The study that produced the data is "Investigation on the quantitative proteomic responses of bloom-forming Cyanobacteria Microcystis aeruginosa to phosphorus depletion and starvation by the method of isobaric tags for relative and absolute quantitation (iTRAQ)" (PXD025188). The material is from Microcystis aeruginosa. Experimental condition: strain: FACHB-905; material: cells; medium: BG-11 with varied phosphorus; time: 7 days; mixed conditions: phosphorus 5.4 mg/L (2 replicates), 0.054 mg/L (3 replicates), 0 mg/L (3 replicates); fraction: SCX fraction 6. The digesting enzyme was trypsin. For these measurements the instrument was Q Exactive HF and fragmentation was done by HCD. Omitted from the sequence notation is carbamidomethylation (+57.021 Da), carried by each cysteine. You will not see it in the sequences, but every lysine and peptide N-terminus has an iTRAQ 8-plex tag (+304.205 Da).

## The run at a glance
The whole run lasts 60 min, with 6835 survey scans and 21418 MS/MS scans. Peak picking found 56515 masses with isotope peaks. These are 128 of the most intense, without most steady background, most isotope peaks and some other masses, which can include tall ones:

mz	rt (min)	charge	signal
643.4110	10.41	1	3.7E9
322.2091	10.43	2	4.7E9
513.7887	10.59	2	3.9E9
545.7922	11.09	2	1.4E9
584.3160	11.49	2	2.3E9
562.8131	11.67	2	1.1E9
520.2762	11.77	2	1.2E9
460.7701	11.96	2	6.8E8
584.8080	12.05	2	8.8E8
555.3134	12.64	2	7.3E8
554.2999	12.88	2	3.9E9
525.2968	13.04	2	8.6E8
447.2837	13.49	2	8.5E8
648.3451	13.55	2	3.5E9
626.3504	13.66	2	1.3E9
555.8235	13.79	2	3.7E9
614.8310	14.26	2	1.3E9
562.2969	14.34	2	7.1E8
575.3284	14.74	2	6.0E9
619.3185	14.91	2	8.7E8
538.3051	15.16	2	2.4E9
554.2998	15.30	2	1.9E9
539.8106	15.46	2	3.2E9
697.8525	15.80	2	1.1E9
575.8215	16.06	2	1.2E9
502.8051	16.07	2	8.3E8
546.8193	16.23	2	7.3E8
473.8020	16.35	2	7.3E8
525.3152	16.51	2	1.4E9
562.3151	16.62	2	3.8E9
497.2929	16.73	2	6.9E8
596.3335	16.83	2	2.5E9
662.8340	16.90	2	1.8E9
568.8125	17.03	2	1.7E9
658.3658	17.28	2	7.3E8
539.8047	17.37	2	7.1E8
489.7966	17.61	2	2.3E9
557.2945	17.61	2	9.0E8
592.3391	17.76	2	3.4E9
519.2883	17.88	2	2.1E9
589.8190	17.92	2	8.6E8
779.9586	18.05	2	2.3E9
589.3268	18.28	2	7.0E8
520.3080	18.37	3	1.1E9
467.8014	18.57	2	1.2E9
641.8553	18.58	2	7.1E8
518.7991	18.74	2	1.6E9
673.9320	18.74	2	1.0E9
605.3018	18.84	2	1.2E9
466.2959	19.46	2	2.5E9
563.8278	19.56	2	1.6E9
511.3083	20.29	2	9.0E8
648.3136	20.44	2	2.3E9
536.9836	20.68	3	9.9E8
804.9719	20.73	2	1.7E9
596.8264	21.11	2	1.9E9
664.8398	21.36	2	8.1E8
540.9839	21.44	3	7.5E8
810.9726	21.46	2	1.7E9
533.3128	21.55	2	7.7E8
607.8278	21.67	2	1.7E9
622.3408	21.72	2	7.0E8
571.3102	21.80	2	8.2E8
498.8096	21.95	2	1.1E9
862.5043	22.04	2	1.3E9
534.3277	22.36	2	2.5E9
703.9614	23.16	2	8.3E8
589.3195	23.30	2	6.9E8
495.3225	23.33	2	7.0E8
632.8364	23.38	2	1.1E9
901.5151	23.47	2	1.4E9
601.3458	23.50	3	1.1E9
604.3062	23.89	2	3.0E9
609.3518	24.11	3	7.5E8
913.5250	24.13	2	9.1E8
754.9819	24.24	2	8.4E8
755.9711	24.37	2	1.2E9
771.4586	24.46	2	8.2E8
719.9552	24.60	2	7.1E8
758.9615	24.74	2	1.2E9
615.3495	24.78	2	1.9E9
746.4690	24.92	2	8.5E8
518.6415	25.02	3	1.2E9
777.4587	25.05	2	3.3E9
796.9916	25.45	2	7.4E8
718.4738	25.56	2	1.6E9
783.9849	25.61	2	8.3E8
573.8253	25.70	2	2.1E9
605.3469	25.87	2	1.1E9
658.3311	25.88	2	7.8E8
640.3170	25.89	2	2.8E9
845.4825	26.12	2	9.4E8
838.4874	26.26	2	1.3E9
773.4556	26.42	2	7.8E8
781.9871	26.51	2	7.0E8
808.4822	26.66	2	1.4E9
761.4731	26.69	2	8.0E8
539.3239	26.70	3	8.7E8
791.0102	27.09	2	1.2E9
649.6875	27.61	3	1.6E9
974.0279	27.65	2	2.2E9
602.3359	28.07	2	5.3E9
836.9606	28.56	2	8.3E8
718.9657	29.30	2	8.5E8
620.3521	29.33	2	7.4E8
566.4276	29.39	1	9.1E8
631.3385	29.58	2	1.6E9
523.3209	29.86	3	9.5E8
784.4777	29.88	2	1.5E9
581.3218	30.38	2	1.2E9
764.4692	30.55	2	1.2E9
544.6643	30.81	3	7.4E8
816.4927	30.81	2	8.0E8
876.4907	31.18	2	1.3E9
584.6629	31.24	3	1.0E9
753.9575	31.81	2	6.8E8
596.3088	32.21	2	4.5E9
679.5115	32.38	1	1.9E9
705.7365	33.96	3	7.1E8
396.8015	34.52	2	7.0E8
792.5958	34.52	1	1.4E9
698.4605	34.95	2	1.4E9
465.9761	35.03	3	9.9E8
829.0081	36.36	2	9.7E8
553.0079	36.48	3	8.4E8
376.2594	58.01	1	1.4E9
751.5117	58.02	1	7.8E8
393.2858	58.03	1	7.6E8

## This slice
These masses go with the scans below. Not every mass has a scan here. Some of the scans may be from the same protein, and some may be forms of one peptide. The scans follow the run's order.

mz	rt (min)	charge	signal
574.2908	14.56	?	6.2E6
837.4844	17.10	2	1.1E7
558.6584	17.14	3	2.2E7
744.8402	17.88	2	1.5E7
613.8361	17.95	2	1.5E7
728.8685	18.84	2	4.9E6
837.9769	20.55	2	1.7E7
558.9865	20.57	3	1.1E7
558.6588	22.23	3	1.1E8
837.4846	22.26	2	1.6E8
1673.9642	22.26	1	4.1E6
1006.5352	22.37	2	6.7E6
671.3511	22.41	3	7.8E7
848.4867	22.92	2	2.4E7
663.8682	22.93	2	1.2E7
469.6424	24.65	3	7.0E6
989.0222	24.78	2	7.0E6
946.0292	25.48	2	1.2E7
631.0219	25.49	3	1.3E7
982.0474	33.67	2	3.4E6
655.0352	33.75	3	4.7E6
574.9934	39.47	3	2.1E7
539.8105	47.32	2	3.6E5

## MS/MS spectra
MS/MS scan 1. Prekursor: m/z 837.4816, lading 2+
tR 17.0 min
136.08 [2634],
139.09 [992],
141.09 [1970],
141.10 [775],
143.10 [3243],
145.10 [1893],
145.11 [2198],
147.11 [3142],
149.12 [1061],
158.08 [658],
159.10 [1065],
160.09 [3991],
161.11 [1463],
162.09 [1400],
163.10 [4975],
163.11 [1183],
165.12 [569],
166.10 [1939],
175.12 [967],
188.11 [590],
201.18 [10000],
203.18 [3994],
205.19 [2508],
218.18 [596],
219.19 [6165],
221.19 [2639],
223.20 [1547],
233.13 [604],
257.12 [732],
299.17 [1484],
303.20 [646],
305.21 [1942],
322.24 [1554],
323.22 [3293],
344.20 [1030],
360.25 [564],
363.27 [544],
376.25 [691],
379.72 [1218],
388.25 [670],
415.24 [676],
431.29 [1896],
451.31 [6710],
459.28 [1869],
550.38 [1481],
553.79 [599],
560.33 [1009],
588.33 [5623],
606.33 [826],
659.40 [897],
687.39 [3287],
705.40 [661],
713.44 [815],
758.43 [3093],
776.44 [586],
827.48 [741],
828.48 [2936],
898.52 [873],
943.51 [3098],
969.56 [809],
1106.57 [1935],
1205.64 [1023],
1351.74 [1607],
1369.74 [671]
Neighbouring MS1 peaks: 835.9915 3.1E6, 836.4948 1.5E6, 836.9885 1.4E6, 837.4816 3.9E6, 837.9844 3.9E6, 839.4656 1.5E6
Assignment: TAEVAANYVK, probability 0.99
What each peak is: 136.08 [Y immonium] | 257.12 [int. AAN] | 305.21 [intact tag] | 451.31 [y1] | 459.28 [b2-H2O] | 550.38 [y2] | 588.33 [b3-H2O] | 606.33 [b3] | 687.39 [b4-H2O] | 705.40 [b4] | 713.44 [y3] | 758.43 [b5-H2O] | 776.44 [b5] | 827.48 [y4] | 828.48 [parent-H2O^2+] | 898.52 [y5] | 943.51 [b7-H2O] | 969.56 [y6] | 1106.57 [b8-H2O] | 1205.64 [b9-H2O]

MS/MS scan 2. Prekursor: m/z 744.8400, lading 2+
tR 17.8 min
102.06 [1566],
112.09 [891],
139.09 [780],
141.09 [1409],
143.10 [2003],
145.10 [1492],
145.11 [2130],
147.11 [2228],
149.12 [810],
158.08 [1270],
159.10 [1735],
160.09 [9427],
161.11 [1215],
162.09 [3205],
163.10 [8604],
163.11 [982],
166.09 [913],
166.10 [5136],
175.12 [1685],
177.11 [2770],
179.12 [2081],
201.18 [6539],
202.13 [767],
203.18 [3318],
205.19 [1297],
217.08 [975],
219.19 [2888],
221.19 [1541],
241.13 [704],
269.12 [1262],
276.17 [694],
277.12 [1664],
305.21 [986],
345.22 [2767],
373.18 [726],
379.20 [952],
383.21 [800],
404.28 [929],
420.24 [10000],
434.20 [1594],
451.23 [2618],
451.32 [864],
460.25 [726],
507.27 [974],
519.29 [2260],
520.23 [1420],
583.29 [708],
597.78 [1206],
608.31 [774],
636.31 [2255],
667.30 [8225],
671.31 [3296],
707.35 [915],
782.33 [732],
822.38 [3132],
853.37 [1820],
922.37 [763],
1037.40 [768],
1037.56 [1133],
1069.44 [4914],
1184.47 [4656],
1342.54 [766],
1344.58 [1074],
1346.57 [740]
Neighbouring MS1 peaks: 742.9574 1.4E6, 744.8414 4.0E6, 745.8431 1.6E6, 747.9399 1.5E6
Assignment: DSEAN[Deamidated]SEREF, probability 0.99
What each peak is: 102.06 [E immonium] | 112.09 [R-NH3 immonium] | 166.09 [y1] | 277.12 [y2-H2O] | 305.21 [intact tag] | 373.18 [int. SER] | 420.24 [b1] | 434.20 [y3-NH3] | 451.23 [y3] | 507.27 [b2] | 597.78 [b8^2+] | 608.31 [a3] | 636.31 [b3] | 667.30 [y5] | 707.35 [b4] | 782.33 [y6] | 822.38 [b5] | 853.37 [y7] | 1069.44 [y9]

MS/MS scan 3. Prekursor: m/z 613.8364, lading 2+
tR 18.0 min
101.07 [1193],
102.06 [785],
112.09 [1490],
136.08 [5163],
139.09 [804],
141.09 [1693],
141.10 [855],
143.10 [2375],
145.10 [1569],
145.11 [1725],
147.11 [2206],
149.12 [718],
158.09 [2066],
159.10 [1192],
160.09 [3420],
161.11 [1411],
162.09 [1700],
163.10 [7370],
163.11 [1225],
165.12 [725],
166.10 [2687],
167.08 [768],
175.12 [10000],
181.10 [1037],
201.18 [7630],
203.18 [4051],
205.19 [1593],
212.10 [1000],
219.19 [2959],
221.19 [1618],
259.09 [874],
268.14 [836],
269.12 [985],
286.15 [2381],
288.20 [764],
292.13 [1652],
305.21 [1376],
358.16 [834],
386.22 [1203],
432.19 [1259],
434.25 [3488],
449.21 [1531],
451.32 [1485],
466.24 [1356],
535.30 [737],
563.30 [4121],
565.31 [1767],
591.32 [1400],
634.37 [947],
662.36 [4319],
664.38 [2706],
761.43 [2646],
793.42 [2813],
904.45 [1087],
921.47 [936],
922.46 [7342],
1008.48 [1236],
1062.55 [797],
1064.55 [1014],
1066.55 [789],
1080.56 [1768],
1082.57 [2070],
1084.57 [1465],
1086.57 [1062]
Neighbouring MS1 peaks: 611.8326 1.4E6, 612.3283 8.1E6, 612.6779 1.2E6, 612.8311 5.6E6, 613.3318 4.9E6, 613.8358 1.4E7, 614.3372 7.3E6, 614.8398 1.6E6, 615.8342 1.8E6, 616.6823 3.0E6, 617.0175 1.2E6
Assignment: EEVVYQR, probability 0.70
What each peak is: 101.07 [Q immonium] | 102.06 [E immonium] | 112.09 [R-NH3 immonium] | 136.08 [Y immonium] | 158.09 [y1-NH3] | 175.12 [y1] | 286.15 [y2-NH3] | 434.25 [b1] | 449.21 [y3-NH3] | 466.24 [y3] | 535.30 [a2] | 563.30 [b2] | 565.31 [y4] | 634.37 [a3] | 662.36 [b3] | 664.38 [y5] | 761.43 [b4] | 793.42 [y6]

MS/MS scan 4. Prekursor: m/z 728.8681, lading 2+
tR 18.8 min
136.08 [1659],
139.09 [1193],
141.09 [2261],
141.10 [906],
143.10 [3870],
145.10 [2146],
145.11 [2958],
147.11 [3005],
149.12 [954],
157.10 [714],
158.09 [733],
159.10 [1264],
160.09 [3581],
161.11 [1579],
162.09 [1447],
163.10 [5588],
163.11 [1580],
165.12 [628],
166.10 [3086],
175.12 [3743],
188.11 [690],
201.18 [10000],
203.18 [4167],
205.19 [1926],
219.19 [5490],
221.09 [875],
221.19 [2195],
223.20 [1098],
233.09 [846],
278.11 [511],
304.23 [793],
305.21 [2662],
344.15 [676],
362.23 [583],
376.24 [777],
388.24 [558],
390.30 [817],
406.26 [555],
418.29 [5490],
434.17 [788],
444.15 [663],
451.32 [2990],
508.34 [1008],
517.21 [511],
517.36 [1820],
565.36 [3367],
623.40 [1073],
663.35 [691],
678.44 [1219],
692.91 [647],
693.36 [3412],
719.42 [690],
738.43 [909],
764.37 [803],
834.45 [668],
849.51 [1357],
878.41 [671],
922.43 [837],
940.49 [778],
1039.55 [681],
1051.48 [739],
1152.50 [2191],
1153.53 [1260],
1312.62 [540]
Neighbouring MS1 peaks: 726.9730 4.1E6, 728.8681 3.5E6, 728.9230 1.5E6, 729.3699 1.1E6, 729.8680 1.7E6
Assignment: TENN[Deamidated]GGFASVR, probability 0.75
What each peak is: 158.09 [y1-NH3] | 175.12 [y1] | 305.21 [intact tag] | 406.26 [b1] | 693.36 [y7] | 764.37 [b4] | 878.41 [b6] | 922.43 [y9] | 1051.48 [y10]

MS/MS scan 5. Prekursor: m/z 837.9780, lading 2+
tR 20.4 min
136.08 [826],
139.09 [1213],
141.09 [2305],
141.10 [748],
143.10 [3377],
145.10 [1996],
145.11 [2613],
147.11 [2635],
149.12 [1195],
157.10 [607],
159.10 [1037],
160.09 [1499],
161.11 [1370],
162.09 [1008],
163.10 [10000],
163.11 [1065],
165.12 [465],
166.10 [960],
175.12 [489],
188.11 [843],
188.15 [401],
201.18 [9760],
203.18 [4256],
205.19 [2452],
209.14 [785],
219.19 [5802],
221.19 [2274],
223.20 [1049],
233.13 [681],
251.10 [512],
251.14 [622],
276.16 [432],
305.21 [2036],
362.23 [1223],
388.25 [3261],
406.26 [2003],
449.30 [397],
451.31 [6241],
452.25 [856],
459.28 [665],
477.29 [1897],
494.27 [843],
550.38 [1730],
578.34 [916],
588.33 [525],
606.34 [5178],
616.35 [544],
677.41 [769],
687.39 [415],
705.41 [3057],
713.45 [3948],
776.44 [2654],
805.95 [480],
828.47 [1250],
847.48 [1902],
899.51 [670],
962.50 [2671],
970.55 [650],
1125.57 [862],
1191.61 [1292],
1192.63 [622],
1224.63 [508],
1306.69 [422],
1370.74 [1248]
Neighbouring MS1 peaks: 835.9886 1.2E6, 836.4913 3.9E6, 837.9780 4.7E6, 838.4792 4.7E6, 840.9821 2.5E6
Compared with scan 1, the neutral mass is about 0.99 Da heavier. Recurring here: that scan's b3, b4, b5, y1, y2 and y3. Moved by the same mass: scan 1's y4 to 828.47, y5 to 899.51, y6 to 970.55.
Assignment: TAEVAAN[Deamidated]YVK, probability 0.99
What each peak is: 136.08 [Y immonium] | 305.21 [intact tag] | 406.26 [b1] | 449.30 [a2] | 451.31 [y1] | 459.28 [b2-H2O] | 477.29 [b2] | 550.38 [y2] | 578.34 [a3] | 588.33 [b3-H2O] | 606.34 [b3] | 677.41 [a4] | 687.39 [b4-H2O] | 705.41 [b4] | 713.45 [y3] | 776.44 [b5] | 828.47 [y4] | 847.48 [b6] | 899.51 [y5] | 962.50 [b7] | 970.55 [y6] | 1125.57 [b8] | 1224.63 [b9]

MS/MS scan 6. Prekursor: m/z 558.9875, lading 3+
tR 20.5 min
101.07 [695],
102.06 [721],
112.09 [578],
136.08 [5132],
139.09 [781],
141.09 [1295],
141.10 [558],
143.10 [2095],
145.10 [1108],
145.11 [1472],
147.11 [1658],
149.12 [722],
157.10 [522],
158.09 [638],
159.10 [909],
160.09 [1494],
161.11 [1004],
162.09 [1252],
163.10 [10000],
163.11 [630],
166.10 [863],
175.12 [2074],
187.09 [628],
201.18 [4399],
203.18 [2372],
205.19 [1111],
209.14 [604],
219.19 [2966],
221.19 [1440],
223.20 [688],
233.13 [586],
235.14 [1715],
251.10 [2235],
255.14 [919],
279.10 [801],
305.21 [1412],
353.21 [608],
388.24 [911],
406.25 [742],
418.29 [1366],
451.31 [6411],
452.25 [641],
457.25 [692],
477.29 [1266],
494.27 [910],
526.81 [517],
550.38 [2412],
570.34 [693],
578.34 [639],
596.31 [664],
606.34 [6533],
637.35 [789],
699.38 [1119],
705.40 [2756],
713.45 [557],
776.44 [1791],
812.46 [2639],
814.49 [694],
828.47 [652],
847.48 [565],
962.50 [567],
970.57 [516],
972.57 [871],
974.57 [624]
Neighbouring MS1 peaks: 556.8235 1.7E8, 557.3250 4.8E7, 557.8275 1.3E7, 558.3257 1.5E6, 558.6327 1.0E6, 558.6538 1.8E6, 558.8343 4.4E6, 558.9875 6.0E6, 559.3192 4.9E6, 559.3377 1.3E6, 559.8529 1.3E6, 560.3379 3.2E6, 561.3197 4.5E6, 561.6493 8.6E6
The same neutral mass as scan 5, at another charge and at about the same time. The peaks in common include that scan's b4, b5, b6, b7, y1, y2, y3 and y4.
Assignment: TAEVAAN[Deamidated]YVK, probability 0.99
What each peak is: 102.06 [E immonium] | 136.08 [Y immonium] | 305.21 [intact tag] | 406.25 [b1] | 451.31 [y1] | 477.29 [b2] | 550.38 [y2] | 578.34 [a3] | 606.34 [b3] | 705.40 [b4] | 713.45 [y3] | 776.44 [b5] | 828.47 [y4] | 847.48 [b6] | 962.50 [b7]

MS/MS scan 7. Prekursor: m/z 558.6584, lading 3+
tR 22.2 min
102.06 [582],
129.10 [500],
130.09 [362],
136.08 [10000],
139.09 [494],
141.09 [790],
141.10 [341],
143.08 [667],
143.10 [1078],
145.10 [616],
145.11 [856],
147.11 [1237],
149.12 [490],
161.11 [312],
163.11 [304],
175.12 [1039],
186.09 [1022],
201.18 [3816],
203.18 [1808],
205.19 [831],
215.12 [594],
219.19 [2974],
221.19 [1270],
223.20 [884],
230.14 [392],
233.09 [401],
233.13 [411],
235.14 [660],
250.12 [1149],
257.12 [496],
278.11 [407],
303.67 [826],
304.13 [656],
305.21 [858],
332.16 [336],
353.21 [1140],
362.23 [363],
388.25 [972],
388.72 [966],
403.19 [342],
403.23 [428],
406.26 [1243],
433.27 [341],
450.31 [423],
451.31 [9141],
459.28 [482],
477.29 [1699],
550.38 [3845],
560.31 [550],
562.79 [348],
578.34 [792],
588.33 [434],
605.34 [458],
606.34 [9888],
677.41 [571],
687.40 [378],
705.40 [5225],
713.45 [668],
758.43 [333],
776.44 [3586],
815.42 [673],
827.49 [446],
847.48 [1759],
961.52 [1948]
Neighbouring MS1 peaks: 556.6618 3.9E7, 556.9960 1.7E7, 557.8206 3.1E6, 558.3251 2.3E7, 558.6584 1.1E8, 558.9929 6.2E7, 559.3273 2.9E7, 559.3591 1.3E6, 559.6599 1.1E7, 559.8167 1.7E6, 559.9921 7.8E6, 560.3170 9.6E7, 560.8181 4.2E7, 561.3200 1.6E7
The same neutral mass as scan 1, in a different charge state, but 5 min later. Shared peaks include scan 1's b3, b4, b5, y1, y2, y3 and y4.
Assignment: TAEVAANYVK, probability 0.99
What each peak is: 102.06 [E immonium] | 136.08 [Y immonium] | 143.08 [int. AA] | 186.09 [int. AN] | 250.12 [int. NY-CO] | 257.12 [int. AAN] | 278.11 [int. NY] | 305.21 [intact tag] | 406.26 [b1] | 451.31 [y1] | 459.28 [b2-H2O] | 477.29 [b2] | 550.38 [y2] | 578.34 [a3] | 588.33 [b3-H2O] | 606.34 [b3] | 677.41 [a4] | 687.40 [b4-H2O] | 705.40 [b4] | 713.45 [y3] | 758.43 [b5-H2O] | 776.44 [b5] | 827.49 [y4] | 847.48 [b6] | 961.52 [b7]

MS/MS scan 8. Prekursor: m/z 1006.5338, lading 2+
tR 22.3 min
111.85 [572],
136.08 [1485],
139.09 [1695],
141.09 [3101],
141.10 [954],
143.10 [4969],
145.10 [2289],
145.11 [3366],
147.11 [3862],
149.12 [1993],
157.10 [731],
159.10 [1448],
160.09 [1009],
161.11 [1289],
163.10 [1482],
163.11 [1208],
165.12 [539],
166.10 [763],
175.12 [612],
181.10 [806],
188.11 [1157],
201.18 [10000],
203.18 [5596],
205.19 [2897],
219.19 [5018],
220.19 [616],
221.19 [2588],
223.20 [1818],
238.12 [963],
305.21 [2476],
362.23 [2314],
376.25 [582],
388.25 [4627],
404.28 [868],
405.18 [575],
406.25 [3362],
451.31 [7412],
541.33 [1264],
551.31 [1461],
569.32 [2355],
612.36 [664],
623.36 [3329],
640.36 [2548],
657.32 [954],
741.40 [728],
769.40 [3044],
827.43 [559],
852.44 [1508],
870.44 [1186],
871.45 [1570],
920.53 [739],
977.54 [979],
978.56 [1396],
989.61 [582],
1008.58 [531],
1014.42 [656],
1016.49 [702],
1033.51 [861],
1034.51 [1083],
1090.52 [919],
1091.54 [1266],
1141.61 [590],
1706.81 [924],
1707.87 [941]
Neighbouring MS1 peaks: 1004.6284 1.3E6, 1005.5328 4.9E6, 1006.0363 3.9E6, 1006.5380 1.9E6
Assignment: TYAETYGPTVGDK at M+2, probability 0.99
What each peak is: 136.08 [Y immonium] | 305.21 [intact tag] | 406.25 [b1] | 451.31 [y1] | 541.33 [a2] | 551.31 [b2-H2O] | 569.32 [b2] | 612.36 [a3] | 623.36 [y3] | 640.36 [b3] | 741.40 [a4] | 769.40 [b4] | 852.44 [b5-H2O] | 870.44 [b5] | 871.45 [b5 13C] | 920.53 [y6] | 977.54 [y7] | 1033.51 [b6] | 1034.51 [b6 13C] | 1090.52 [b7]

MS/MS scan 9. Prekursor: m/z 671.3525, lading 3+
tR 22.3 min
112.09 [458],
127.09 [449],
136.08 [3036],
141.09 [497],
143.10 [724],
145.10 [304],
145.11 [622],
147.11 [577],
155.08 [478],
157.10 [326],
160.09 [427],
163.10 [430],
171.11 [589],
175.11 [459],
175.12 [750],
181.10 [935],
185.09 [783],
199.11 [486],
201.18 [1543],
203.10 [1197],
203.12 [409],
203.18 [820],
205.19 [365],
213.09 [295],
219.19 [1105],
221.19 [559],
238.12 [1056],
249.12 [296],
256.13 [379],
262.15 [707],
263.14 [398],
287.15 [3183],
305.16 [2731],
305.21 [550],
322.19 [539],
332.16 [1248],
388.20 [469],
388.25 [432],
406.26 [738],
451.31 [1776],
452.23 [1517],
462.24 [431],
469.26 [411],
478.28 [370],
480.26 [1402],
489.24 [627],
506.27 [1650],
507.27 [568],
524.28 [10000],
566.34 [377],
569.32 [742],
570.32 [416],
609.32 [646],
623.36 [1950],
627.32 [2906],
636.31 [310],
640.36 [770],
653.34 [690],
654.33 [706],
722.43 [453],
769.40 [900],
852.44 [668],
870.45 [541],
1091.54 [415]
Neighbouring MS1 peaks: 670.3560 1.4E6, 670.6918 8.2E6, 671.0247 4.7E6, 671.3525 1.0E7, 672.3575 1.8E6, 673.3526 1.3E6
Assignment: TYAETYGPTVGDK at M+2, probability 0.90
What each peak is: 136.08 [Y immonium] | 305.21 [intact tag] | 406.26 [b1] | 451.31 [y1] | 566.34 [y2] | 569.32 [b2] | 623.36 [y3] | 640.36 [b3] | 722.43 [y4] | 769.40 [b4] | 852.44 [b5-H2O] | 870.45 [b5]

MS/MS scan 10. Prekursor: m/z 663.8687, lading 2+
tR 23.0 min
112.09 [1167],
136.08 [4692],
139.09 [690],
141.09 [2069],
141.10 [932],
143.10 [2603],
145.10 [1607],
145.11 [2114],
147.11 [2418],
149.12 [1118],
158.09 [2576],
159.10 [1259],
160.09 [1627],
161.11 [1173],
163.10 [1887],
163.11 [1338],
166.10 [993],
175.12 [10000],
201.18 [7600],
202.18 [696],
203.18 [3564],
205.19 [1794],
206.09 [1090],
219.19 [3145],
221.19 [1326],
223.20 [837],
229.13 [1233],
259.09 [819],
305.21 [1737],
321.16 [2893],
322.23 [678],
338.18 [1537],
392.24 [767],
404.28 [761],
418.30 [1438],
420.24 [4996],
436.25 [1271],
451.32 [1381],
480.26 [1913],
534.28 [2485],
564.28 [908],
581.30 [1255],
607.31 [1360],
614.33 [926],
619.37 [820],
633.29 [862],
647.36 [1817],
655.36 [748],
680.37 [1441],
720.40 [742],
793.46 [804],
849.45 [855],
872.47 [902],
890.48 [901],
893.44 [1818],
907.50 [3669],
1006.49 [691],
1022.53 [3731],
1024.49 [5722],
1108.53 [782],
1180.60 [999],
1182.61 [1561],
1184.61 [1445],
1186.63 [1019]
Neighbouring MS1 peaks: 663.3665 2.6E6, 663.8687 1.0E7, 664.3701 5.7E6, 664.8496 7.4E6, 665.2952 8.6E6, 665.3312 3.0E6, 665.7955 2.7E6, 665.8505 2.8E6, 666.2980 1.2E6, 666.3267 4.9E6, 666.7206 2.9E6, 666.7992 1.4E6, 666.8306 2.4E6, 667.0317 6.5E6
Assignment: DNIVGSVYR, probability 0.99
What each peak is: 112.09 [R-NH3 immonium] | 136.08 [Y immonium] | 158.09 [y1-NH3] | 175.12 [y1] | 305.21 [intact tag] | 321.16 [y2-NH3] | 338.18 [y2] | 392.24 [a1] | 420.24 [b1] | 534.28 [b2] | 564.28 [y5-NH3] | 581.30 [y5] | 619.37 [a3] | 647.36 [b3] | 655.36 [parent-NH3^2+] | 680.37 [y6] | 793.46 [y7] | 872.47 [b6-H2O] | 890.48 [b6] | 907.50 [y8]

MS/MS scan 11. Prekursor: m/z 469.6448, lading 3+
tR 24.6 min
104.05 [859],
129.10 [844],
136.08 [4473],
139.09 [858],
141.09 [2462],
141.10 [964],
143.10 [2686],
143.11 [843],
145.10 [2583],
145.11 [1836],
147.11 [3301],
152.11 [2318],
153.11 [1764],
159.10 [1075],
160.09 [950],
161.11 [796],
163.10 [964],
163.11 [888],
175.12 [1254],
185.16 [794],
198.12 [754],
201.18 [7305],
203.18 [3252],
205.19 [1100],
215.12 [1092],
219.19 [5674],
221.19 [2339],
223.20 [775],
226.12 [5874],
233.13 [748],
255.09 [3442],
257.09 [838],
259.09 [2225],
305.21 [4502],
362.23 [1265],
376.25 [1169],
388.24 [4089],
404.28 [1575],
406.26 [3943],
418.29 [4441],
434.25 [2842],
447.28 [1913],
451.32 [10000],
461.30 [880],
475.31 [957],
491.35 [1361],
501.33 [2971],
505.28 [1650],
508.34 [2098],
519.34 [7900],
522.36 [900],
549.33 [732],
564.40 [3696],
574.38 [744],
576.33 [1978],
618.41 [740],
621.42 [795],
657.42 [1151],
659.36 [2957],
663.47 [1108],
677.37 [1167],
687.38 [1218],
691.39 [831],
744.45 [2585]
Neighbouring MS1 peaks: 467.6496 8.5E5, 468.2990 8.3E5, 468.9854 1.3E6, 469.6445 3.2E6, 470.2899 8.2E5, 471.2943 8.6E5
Assignment: TLPQVLK, probability 0.75
What each peak is: 305.21 [intact tag] | 406.26 [b1] | 451.32 [y1] | 491.35 [a2] | 501.33 [y6^2+] | 519.34 [b2] | 564.40 [y2] | 663.47 [y3] | 744.45 [b4]

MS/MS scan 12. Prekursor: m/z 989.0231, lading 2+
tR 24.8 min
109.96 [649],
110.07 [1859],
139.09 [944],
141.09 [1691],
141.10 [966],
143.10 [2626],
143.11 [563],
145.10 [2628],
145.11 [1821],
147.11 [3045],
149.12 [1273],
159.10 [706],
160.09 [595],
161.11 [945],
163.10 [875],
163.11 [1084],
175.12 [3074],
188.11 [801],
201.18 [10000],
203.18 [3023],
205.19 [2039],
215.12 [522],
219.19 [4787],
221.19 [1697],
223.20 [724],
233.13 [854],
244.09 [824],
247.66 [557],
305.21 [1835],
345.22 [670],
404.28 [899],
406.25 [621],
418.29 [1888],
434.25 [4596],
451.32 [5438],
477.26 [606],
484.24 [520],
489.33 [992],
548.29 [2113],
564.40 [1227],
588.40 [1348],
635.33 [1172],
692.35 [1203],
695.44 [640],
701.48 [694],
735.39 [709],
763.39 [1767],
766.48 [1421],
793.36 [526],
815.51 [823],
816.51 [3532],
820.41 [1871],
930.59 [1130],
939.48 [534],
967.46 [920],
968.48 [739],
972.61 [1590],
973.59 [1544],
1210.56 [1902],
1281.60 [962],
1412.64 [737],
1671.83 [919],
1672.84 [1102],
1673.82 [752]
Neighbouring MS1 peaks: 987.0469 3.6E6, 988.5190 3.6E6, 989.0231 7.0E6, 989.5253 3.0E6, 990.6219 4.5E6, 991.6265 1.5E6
Assignment: ENSGAGFQDAMLK at M+1, probability 0.99
What each peak is: 406.25 [a1] | 434.25 [b1] | 451.32 [y1] | 548.29 [b2] | 564.40 [y2] | 635.33 [b3] | 692.35 [b4] | 695.44 [y3] | 735.39 [a5] | 763.39 [b5] | 766.48 [y4] | 820.41 [b6] | 1210.56 [b9] | 1281.60 [b10] | 1412.64 [b11]

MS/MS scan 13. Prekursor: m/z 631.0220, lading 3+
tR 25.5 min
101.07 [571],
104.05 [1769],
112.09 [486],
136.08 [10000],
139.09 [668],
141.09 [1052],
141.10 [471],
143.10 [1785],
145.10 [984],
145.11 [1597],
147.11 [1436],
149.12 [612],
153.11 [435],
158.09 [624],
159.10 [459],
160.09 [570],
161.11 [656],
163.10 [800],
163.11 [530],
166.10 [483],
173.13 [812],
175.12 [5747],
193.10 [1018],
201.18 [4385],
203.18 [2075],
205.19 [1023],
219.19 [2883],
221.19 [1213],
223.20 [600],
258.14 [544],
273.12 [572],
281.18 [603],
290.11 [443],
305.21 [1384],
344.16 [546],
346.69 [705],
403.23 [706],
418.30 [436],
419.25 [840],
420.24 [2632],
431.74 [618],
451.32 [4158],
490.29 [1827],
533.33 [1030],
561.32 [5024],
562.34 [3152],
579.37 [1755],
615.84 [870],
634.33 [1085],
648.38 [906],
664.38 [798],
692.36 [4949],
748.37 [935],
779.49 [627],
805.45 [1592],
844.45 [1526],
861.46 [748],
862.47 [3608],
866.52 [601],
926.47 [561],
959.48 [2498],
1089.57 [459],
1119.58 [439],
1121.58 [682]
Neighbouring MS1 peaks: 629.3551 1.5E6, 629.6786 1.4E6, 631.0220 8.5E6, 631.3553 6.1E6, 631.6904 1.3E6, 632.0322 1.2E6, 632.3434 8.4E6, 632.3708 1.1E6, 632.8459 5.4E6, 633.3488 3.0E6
Assignment: GGAAMLGYSSIQK, probability 0.99
What each peak is: 101.07 [Q immonium] | 104.05 [M immonium] | 136.08 [Y immonium] | 305.21 [intact tag] | 419.25 [b2] | 451.32 [y1] | 490.29 [b3] | 561.32 [b4] | 562.34 [y2-NH3] | 579.37 [y2] | 692.36 [b5] | 779.49 [y4] | 805.45 [b6] | 862.47 [b7] | 866.52 [y5]

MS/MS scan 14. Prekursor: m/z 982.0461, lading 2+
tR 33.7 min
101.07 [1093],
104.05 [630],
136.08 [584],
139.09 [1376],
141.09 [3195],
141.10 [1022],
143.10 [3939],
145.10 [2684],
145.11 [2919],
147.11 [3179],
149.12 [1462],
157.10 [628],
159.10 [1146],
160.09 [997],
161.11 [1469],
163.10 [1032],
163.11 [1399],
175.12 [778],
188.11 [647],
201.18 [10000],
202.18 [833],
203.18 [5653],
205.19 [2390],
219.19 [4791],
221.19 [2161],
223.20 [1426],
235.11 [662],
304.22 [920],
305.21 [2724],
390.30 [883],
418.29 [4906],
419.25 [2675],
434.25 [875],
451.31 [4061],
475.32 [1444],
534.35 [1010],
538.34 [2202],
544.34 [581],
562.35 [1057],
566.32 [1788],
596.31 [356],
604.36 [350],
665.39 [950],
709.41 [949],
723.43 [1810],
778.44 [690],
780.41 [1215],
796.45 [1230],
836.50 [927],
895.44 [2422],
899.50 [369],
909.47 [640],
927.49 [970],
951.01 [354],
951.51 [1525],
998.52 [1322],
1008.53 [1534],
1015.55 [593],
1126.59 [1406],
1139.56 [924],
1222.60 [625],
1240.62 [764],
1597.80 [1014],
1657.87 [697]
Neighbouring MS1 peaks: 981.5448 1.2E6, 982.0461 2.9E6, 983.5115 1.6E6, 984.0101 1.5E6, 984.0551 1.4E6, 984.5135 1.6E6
Assignment: LGSFSMAQLGQSK at M+1, probability 0.99
What each peak is: 101.07 [Q immonium] | 104.05 [M immonium] | 390.30 [a1] | 418.29 [b1] | 451.31 [y1] | 475.32 [b2] | 534.35 [a3] | 538.34 [y2] | 544.34 [b3-H2O] | 562.35 [b3] | 709.41 [b4] | 723.43 [y4] | 778.44 [b5-H2O] | 796.45 [b5] | 836.50 [y5] | 899.50 [a6] | 909.47 [b6-H2O] | 927.49 [b6] | 998.52 [b7] | 1126.59 [b8]

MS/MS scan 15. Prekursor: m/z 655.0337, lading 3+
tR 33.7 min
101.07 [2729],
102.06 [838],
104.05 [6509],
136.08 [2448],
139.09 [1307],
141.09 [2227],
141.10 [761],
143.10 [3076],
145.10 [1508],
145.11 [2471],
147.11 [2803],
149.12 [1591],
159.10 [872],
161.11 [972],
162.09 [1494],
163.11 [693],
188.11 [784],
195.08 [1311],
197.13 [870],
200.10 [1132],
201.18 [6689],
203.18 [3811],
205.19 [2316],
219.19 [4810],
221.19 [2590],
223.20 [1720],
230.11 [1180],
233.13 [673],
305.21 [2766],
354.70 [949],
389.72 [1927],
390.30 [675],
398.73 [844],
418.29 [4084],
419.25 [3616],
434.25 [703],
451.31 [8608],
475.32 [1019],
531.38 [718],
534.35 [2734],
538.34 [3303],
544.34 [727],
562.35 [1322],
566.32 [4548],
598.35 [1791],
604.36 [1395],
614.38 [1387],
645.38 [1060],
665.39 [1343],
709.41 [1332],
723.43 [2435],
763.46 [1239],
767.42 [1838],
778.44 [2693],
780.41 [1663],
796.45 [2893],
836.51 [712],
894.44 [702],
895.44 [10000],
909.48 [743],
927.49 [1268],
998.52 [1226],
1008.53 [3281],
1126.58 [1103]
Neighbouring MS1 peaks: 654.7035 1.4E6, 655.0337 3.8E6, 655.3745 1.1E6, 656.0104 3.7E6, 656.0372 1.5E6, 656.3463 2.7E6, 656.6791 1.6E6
Assignment: LGSFSMAQLGQSK at M+1, probability 0.99
What each peak is: 101.07 [Q immonium] | 104.05 [M immonium] | 305.21 [intact tag] | 390.30 [a1] | 418.29 [b1] | 451.31 [y1] | 475.32 [b2] | 534.35 [a3] | 538.34 [y2] | 544.34 [b3-H2O] | 562.35 [b3] | 723.43 [y4] | 778.44 [b5-H2O] | 796.45 [b5] | 836.51 [y5] | 909.48 [b6-H2O] | 927.49 [b6] | 998.52 [b7] | 1126.58 [b8]

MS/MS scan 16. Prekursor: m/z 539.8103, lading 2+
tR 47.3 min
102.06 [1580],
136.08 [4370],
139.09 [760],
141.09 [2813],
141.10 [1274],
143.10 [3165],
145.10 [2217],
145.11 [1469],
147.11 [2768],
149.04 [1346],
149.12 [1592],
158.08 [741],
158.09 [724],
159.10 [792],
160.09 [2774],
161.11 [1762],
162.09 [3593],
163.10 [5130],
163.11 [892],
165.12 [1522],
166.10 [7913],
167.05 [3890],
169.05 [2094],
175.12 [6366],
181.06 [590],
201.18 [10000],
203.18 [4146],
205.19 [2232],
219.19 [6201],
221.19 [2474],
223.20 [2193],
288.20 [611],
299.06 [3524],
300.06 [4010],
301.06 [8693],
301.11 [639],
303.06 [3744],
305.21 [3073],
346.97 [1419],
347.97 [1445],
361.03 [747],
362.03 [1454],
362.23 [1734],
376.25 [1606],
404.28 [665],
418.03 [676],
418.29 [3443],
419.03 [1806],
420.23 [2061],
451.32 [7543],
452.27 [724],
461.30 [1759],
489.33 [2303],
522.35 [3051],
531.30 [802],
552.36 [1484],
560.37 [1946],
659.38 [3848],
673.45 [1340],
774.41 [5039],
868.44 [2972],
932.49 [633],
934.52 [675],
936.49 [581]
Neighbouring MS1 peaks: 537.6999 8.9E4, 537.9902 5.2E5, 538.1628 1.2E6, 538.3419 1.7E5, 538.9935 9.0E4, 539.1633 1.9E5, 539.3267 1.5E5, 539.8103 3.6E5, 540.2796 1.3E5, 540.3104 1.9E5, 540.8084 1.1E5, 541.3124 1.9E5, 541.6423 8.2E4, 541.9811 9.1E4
Assignment: unknown

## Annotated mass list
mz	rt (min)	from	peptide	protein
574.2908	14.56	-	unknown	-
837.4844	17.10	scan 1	TAEVAANYVK	ssb
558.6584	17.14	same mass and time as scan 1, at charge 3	TAEVAANYVK	ssb
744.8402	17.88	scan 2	DSEAN[Deamidated]SEREF	ssb
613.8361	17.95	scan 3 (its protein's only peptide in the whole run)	EEVVYQR (uncertain)	petF, if the peptide is right (rests on one peptide)
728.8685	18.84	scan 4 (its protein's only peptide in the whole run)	TENN[Deamidated]GGFASVR (uncertain)	NADH:ubiquinone oxidoreductase intermediate-associated protein 30 domain-containing protein (B0JLD3), if the peptide is right (rests on one peptide)
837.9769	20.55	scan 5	TAEVAAN[Deamidated]YVK	ssb
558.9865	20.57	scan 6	TAEVAAN[Deamidated]YVK	ssb
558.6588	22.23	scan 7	TAEVAANYVK	ssb
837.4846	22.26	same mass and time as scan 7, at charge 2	TAEVAANYVK	ssb
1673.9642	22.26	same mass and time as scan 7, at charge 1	TAEVAANYVK	ssb
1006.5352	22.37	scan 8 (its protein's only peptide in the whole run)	TYAETYGPTVGDK at M+2	ureC (rests on one peptide)
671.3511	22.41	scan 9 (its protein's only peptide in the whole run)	TYAETYGPTVGDK at M+2	ureC (rests on one peptide)
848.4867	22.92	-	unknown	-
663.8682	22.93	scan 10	DNIVGSVYR	chlH
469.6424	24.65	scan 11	TLPQVLK (uncertain)	chlH, if the peptide is right
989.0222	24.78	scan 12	ENSGAGFQDAMLK at M+1	chlH
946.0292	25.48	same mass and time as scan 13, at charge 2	GGAAMLGYSSIQK	Two-component sensor histidine kinase (B0JQ17)
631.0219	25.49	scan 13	GGAAMLGYSSIQK	Two-component sensor histidine kinase (B0JQ17)
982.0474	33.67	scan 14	LGSFSMAQLGQSK at M+1	chlH
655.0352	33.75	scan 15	LGSFSMAQLGQSK at M+1	chlH
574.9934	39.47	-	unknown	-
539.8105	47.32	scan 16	unknown	-

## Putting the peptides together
- Scans 1, 2, 5, 6 and 7: 2 peptides of Single-stranded DNA-binding protein (ssb, B0JQ04). These scans cover residues 55-64 and 107-116 of its 116 residues.
- Scans 10, 12, 14 and 15: 3 peptides of magnesium chelatase (chlH, B0JSZ7). These scans cover residues 126-138, 150-162 and 741-749 of its 1328 residues. Scan 11 may belong here too.